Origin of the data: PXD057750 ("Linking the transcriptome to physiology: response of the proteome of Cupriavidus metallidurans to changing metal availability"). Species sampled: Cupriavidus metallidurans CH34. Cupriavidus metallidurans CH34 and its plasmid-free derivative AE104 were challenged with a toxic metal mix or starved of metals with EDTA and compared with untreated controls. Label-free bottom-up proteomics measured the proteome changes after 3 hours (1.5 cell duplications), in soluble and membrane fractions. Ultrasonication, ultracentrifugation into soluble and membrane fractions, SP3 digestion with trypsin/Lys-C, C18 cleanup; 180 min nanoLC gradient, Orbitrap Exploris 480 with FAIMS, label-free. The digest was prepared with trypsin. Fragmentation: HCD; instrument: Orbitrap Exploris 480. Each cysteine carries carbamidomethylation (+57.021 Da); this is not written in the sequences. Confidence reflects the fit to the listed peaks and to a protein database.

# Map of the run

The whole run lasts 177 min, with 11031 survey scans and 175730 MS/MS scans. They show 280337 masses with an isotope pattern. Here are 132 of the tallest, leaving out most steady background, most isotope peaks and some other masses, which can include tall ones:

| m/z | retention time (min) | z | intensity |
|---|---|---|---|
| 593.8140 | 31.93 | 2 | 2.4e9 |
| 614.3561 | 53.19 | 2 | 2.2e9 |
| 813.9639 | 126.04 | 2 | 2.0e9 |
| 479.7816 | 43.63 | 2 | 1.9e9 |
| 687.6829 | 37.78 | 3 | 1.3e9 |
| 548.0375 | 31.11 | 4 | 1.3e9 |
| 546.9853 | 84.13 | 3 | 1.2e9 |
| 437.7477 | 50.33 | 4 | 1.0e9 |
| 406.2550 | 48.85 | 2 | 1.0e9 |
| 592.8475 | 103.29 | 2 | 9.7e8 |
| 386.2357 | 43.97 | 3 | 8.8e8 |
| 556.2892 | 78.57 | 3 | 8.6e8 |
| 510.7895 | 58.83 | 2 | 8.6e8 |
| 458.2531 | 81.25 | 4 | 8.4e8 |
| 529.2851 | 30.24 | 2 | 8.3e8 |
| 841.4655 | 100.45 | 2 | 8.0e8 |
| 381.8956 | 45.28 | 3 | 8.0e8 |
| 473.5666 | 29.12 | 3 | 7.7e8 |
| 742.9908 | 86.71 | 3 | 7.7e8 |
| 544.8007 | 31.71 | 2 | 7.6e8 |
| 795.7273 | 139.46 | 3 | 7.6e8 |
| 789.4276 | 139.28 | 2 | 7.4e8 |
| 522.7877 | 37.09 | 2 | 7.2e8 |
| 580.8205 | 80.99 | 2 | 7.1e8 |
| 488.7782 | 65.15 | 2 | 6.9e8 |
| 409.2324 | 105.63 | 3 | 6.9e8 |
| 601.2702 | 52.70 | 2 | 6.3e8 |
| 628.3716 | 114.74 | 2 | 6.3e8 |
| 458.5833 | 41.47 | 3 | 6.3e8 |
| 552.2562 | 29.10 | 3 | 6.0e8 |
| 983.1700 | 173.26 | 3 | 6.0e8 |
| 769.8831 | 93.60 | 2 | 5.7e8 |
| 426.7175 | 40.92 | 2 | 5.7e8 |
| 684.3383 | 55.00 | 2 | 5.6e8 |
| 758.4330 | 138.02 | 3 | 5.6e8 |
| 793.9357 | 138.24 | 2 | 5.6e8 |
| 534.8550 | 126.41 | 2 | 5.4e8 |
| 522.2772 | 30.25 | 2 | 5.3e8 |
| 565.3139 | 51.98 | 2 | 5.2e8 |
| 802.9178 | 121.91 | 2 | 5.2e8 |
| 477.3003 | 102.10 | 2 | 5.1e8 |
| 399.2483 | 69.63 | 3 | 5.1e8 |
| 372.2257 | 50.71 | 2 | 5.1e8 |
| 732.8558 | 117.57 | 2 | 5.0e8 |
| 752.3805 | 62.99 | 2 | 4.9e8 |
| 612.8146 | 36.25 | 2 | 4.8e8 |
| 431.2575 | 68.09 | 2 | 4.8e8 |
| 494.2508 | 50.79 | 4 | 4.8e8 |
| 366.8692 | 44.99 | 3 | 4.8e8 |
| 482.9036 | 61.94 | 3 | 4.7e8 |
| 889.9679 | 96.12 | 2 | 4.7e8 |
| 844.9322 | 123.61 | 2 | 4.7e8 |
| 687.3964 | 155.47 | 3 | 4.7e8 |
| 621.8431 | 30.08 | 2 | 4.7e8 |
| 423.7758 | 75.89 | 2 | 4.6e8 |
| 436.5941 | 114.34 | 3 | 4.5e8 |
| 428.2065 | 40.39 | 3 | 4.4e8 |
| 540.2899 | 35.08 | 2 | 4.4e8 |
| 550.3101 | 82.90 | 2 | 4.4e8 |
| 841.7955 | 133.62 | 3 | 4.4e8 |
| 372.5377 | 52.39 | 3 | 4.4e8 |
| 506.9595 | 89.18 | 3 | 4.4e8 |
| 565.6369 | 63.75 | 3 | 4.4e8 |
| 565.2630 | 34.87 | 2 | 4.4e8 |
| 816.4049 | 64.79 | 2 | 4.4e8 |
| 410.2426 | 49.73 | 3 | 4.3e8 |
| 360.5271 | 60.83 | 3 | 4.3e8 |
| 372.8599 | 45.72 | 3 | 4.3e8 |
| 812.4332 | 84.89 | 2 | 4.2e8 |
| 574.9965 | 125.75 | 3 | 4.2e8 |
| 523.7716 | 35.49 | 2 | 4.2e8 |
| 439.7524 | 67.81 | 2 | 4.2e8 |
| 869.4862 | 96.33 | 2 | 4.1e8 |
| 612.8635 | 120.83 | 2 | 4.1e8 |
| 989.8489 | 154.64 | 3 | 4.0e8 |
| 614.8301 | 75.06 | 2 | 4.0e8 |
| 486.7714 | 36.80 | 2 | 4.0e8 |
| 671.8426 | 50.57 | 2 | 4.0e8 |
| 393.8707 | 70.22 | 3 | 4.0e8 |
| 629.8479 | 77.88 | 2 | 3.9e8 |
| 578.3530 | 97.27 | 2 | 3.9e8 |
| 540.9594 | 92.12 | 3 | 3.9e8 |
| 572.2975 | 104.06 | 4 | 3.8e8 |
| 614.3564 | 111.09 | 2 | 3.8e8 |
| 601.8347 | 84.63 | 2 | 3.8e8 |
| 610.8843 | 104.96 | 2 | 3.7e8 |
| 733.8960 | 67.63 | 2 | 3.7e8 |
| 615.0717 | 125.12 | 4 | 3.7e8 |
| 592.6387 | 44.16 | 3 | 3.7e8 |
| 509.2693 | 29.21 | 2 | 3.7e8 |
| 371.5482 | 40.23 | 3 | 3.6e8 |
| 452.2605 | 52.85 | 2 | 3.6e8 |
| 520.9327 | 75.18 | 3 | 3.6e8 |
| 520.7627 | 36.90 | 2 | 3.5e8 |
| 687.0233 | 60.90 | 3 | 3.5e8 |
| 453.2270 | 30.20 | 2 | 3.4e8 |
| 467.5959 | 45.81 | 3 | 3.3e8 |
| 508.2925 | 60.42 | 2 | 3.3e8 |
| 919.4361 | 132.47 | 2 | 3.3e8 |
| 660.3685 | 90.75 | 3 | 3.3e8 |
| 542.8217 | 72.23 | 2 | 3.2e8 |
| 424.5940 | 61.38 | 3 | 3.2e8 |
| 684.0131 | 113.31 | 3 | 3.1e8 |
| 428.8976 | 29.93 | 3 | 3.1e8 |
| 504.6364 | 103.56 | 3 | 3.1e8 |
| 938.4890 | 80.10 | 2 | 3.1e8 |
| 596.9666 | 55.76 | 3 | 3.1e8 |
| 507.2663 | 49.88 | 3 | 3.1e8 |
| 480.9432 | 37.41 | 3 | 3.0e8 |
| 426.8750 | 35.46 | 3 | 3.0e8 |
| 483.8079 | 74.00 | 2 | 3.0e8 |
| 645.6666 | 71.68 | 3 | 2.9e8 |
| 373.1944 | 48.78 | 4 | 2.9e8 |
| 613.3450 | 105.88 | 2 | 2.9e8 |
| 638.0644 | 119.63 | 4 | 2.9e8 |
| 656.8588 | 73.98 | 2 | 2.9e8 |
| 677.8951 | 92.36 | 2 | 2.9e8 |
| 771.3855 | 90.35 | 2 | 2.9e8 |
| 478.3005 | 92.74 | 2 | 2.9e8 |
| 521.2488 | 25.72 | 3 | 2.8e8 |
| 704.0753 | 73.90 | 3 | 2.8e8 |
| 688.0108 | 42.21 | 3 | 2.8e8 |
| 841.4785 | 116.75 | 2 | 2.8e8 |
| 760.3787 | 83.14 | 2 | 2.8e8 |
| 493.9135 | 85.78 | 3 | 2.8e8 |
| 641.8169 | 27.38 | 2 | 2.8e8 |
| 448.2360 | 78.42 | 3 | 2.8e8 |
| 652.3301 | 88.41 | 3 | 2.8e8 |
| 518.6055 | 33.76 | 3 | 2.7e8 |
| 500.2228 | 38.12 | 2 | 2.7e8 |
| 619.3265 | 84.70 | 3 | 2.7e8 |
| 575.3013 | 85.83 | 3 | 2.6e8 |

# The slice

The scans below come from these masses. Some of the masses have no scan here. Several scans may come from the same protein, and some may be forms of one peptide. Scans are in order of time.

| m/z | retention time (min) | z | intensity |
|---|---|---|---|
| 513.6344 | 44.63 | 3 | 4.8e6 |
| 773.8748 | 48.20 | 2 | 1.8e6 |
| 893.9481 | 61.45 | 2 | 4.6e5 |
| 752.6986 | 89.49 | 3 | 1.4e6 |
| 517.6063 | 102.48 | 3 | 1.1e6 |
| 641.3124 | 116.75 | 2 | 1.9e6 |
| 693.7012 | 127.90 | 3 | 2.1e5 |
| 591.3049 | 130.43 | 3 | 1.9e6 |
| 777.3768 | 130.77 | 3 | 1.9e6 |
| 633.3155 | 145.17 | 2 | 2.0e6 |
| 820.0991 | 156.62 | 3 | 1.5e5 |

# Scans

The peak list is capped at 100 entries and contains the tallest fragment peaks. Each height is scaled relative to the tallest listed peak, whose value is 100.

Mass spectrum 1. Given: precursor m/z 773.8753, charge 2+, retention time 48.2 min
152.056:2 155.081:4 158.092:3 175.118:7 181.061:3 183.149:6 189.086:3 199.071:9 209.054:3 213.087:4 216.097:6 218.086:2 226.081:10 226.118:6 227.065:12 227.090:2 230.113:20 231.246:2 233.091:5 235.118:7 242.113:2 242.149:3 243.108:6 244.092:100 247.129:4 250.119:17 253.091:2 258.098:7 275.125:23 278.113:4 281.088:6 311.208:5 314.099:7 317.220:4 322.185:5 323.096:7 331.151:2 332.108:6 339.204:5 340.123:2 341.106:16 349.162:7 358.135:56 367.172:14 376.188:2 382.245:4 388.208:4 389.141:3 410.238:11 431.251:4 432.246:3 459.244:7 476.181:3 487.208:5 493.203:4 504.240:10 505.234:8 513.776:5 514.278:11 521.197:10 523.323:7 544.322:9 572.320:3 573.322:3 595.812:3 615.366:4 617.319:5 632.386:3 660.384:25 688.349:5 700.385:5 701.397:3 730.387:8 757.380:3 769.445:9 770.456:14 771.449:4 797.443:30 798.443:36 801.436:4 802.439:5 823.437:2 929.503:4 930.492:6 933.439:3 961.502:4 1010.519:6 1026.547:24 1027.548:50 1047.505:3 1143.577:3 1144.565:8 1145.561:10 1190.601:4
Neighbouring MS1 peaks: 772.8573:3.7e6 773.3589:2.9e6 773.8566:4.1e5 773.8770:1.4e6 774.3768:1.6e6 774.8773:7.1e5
Interpreted peaks: no ion series assigned
Top candidate: no confident match

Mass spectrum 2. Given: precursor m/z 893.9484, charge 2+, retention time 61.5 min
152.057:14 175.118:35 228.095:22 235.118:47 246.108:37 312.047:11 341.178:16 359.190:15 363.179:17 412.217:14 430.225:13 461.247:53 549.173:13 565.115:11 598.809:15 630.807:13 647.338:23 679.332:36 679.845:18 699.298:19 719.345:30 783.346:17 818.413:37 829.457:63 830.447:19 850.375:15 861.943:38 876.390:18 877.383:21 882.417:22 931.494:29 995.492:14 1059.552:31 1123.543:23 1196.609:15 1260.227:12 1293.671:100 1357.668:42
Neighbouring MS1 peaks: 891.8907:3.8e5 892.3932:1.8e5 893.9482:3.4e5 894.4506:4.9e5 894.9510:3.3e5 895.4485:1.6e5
Interpreted peaks: 175.118 = y1, 228.095 = b3-H2O, 246.108 = b3, 341.178 = b4-H2O, 359.190 = b4, 412.217 = b5-H2O, 430.225 = b5, 598.809 = y11-CH4SO^2, 630.807 = y11^2, 647.338 = y12-CH4SO^2, 679.332 = y12^2, 719.345 = y7-CH4SO, 783.346 = y7, 818.413 = y8-CH4SO, 861.943 = p-CH4SO^2, 882.417 = y8, 931.494 = y9-CH4SO, 995.492 = y9, 1059.552 = y10-CH4SO, 1123.543 = y10, 1196.609 = y11-CH4SO, 1293.671 = y12-CH4SO, 1357.668 = y12
Top candidate: SGTLAPHQIVGM(ox)GEAFR - high
Protein: Cysteine desulfurase IscS (iscS, Q1LPL5)

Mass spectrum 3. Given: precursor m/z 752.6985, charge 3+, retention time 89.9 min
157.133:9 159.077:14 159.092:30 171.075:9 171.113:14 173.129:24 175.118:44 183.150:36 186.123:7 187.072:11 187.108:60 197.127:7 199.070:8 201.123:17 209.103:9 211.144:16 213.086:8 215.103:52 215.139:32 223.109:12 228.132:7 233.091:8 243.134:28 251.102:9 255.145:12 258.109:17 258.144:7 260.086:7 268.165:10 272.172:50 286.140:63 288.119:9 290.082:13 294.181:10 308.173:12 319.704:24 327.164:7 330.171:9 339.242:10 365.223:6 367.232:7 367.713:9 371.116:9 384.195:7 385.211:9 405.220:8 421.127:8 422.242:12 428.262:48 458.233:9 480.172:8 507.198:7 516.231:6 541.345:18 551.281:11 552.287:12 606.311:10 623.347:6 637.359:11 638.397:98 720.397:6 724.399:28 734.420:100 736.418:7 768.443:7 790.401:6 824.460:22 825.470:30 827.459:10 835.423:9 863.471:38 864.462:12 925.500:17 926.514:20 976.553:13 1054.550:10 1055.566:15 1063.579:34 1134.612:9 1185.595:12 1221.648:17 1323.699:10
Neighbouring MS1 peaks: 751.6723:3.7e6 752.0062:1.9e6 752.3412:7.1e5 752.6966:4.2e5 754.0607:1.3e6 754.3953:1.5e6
Interpreted peaks: 175.118 = y1, 187.108 = a2, 215.103 = b2, 258.144 = a3, 286.140 = b3, 367.713 = y6^2, 385.211 = b4, 637.359 = y5, 734.420 = y6, 863.471 = y7, 976.553 = y8, 1063.579 = y9, 1134.612 = y10, 1221.648 = y11
Top candidate: DVAVSSGSACTSASLEPSYVLR - high
Protein: Cysteine desulfurase IscS (iscS, Q1LPL5)

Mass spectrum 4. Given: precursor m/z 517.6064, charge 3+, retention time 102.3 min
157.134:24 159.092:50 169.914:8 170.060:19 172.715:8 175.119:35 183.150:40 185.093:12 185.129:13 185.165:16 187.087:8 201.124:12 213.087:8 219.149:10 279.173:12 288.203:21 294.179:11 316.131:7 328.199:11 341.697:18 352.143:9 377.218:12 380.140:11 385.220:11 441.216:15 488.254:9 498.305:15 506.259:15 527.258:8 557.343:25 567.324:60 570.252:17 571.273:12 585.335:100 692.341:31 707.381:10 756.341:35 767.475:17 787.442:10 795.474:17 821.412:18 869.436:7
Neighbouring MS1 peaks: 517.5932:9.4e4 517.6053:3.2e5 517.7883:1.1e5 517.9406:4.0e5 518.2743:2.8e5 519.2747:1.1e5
Interpreted peaks: 159.092 = W immonium, 185.093 = internal-SP, 201.124 = internal-LS, 294.179 = y2, 316.131 = internal-WE, 341.697 = b6^2, 377.218 = y3-CH4SO, 385.220 = b3, 441.216 = y3, 498.305 = b4, 506.259 = y4-CH4SO, 527.258 = y8^2, 557.343 = a5, 567.324 = b5-H2O, 570.252 = y4, 585.335 = b5, 692.341 = y5-CH4SO, 756.341 = y5, 767.475 = a7, 795.474 = b7, 869.436 = y6
Top candidate: LRDLSPLWEM(ox)FK - high
Protein: Cysteine desulfurase IscS (iscS, Q1LPL5)

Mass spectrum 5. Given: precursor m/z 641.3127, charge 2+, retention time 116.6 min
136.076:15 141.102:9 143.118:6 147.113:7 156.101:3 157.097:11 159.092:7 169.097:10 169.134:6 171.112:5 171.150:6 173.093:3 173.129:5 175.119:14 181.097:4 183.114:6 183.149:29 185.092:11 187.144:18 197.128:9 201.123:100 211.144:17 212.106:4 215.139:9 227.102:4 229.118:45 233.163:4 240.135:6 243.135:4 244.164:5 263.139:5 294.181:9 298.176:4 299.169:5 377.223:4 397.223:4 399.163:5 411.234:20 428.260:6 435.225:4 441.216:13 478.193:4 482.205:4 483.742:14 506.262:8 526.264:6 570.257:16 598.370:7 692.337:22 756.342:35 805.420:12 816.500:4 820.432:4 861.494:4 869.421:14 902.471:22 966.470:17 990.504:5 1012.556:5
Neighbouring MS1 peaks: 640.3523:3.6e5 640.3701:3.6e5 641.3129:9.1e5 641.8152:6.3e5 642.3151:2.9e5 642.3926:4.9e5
Compared with scan 4, the neutral mass is about 269.19 Da lighter. The peaks in common include that scan's y2, y3, y4, y5 and y6. Shifted by that mass: that scan's b4 to 229.118 (b2 here).
Interpreted peaks: 147.113 = y1, 157.097 = internal-SP-CO, 159.092 = W immonium, 183.149 = internal-PL-CO, 185.092 = internal-SP, 201.123 = a2, 211.144 = internal-PL, 229.118 = b2, 294.181 = y2, 298.176 = internal-LSP, 397.223 = internal-PLW, 441.216 = y3, 483.742 = y7^2, 506.262 = y4-CH4SO, 526.264 = internal-PLWE, 570.257 = y4, 692.337 = y5-CH4SO, 756.342 = y5, 805.420 = y6-CH4SO, 869.421 = y6, 902.471 = y7-CH4SO, 966.470 = y7
Top candidate: DLSPLWEM(ox)FK - high
Protein: Cysteine desulfurase IscS (iscS, Q1LPL5)

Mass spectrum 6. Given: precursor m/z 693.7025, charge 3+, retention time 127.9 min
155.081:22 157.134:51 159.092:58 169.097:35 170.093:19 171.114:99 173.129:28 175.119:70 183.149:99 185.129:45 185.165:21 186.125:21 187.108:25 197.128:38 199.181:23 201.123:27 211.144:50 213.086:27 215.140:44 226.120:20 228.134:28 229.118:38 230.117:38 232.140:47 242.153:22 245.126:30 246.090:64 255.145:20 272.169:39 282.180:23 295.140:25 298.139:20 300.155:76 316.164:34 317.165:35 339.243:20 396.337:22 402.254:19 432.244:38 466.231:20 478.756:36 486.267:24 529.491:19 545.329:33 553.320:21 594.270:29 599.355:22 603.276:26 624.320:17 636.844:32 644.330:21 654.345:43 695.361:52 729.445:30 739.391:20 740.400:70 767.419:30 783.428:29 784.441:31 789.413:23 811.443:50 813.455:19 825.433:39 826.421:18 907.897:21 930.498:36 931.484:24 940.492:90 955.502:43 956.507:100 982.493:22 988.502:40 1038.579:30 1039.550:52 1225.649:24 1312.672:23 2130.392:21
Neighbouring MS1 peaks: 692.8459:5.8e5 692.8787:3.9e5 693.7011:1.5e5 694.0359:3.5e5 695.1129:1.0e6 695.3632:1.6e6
Interpreted peaks: 159.092 = W immonium, 171.114 = b2, 175.119 = y1, 255.145 = y2-NH3, 272.169 = y2, 282.180 = internal-LPA, 300.155 = internal-VEA, 740.400 = y7, 767.419 = b8, 811.443 = y8, 940.492 = y9, 1039.550 = y10, 1225.649 = y11, 1312.672 = y12
Top candidate: AVLDSLPASWVEAGNSPLPR - fairly high
Protein: Ribbon-helix-helix domain-containing protein (Rmet_0309, Q1LRN1)

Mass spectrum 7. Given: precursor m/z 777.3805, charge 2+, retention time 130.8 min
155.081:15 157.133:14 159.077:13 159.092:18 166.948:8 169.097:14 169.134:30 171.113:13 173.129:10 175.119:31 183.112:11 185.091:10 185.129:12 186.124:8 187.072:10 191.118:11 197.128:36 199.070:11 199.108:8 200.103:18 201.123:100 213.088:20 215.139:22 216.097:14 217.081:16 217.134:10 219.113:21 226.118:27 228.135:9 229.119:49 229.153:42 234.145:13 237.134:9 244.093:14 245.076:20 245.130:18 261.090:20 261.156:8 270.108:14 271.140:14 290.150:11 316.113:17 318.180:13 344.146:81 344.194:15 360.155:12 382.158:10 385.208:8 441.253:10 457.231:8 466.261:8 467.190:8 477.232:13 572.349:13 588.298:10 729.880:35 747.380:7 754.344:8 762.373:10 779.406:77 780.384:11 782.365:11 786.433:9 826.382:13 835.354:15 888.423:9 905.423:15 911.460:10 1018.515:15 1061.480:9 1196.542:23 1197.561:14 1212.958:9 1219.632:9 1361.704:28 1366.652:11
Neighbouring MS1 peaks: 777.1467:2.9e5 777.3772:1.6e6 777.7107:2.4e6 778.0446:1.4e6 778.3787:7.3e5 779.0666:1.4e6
Interpreted peaks: no ion series assigned
Top candidate: not identified

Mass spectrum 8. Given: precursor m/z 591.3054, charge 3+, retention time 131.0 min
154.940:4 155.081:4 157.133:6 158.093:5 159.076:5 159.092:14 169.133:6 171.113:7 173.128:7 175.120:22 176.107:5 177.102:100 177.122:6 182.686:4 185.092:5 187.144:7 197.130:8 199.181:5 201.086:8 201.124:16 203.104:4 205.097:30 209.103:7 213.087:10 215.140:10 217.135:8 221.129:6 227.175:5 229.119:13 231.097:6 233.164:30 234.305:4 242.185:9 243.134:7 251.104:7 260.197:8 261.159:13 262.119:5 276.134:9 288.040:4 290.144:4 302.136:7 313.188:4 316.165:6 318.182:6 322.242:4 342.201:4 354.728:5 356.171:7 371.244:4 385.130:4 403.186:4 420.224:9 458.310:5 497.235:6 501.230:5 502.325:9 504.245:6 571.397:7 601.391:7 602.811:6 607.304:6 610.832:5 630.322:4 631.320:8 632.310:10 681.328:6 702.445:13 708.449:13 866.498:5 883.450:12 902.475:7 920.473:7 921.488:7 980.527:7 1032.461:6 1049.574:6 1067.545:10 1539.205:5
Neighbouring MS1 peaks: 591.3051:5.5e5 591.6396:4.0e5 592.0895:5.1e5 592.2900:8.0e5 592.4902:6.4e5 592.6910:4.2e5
Interpreted peaks: 187.144 = y3^2, 221.129 = a2, 242.185 = y2-H2O, 260.197 = y2, 502.325 = y4, 601.391 = y5, 702.445 = y6, 980.527 = y8
Top candidate: FTTEAEIDYTVELLK - fairly high
Protein: Cysteine desulfurase IscS (iscS, Q1LPL5)

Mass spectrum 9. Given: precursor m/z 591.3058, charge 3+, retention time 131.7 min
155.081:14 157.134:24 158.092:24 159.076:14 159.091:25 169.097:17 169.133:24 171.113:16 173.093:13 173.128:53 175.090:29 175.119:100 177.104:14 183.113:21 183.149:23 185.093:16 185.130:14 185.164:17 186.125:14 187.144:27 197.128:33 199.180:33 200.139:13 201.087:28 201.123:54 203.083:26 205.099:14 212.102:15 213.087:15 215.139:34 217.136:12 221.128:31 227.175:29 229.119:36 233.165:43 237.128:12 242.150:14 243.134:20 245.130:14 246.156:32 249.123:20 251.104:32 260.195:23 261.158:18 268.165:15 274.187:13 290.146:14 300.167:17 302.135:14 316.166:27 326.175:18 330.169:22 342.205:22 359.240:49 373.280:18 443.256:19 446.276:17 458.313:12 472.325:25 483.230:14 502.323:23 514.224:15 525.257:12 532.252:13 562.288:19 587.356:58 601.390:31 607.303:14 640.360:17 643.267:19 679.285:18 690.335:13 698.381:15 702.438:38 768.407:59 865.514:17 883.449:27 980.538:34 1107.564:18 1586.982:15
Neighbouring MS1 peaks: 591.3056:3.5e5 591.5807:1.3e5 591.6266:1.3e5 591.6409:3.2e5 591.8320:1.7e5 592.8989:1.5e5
Same precursor as scan 8. The peaks in common include that scan's y2, y3^2, y4, y5, y6 and y8.
Interpreted peaks: 187.144 = y3^2, 221.128 = a2, 249.123 = b2, 260.195 = y2, 373.280 = y3, 502.323 = y4, 601.390 = y5, 679.285 = b6, 702.438 = y6, 980.538 = y8
Top candidate: FTTEAEIDYTVELLK - fairly high
Protein: Cysteine desulfurase IscS (iscS, Q1LPL5)

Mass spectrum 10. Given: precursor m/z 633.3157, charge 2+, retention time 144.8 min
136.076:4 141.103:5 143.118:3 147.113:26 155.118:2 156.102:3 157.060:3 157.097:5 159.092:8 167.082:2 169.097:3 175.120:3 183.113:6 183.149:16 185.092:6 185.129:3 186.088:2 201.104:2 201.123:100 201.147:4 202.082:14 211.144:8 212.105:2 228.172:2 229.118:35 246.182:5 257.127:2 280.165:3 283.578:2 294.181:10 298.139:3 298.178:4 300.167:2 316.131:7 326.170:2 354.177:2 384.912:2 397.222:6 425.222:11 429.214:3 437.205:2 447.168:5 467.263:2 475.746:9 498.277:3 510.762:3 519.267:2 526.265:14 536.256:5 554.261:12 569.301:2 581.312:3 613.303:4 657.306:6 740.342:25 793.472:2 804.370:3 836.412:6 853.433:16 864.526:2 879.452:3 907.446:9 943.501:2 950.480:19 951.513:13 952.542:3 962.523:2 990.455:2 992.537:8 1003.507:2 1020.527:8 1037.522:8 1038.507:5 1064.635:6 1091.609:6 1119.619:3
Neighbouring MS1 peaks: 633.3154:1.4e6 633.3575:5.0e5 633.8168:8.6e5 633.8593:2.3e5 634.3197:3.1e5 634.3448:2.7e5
Compared with scan 5, the neutral mass is about 15.99 Da lighter. The peaks in common include scan 5's b2, y1 and y2. Shifted by that mass: that scan's y3 to 425.222, y4 to 554.261, y5 to 740.342, y6 to 853.433, y7 to 950.480.
Interpreted peaks: 147.113 = y1, 157.097 = internal-SP-CO, 159.092 = W immonium, 167.082 = internal-SP-H2O, 183.149 = internal-PL-CO, 185.092 = internal-SP, 201.123 = a2, 211.144 = internal-PL, 229.118 = b2, 280.165 = internal-LSP-H2O, 294.181 = y2, 298.139 = b3-H2O, 298.178 = internal-LSP, 316.131 = internal-WE, 397.222 = internal-PLW, 425.222 = y3, 429.214 = internal-LWE, 447.168 = internal-WEM, 475.746 = y7^2, 519.267 = y8^2, 526.265 = internal-PLWE, 536.256 = y4-H2O, 554.261 = y4, 657.306 = internal-PLWEM, 740.342 = y5, 804.370 = internal-PLWEMF, 836.412 = y6-NH3, 853.433 = y6, 950.480 = y7, 1037.522 = y8
Top candidate: DLSPLWEMFK - high
Protein: Cysteine desulfurase IscS (iscS, Q1LPL5)

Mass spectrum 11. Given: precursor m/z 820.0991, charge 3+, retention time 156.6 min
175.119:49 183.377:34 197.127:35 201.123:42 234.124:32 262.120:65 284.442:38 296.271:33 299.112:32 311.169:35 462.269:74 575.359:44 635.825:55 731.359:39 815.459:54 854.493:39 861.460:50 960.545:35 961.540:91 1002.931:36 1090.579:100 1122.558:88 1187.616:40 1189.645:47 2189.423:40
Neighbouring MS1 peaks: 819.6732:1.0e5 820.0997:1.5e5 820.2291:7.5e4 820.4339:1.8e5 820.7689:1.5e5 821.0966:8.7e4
Interpreted peaks: 197.127 = b2, 201.123 = internal-SL, 234.124 = internal-FN-CO, 262.120 = internal-FN, 462.269 = y4, 575.359 = y5, 861.460 = b8, 961.540 = y9, 1090.579 = y10, 1122.558 = b10, 1189.645 = y11
Top candidate: VPHNLNVSFNFVEGESLIMAIK - fairly high
Protein: Cysteine desulfurase IscS (iscS, Q1LPL5)

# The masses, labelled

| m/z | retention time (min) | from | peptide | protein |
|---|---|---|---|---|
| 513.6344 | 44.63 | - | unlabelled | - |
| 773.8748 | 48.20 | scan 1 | unlabelled | - |
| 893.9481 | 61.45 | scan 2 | SGTLAPHQIVGM(ox)GEAFR | iscS |
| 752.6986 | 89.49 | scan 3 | DVAVSSGSACTSASLEPSYVLR | iscS |
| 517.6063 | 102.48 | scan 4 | LRDLSPLWEM(ox)FK | iscS |
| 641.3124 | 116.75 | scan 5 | DLSPLWEM(ox)FK | iscS |
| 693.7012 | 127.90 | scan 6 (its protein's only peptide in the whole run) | AVLDSLPASWVEAGNSPLPR | Ribbon-helix-helix domain-containing protein (Q1LRN1) (rests on one peptide) |
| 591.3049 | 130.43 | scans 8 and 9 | FTTEAEIDYTVELLK | iscS |
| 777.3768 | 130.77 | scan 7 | unlabelled | - |
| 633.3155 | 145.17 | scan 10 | DLSPLWEMFK | iscS |
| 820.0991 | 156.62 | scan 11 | VPHNLNVSFNFVEGESLIMAIK | iscS |

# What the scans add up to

- Scans 2, 3, 4, 5, 8, 9, 10 and 11: 6 peptides of Cysteine desulfurase IscS (iscS, Q1LPL5). These scans cover residues 243-259, 299-342, 362-376 and 382-393 of its 406 residues.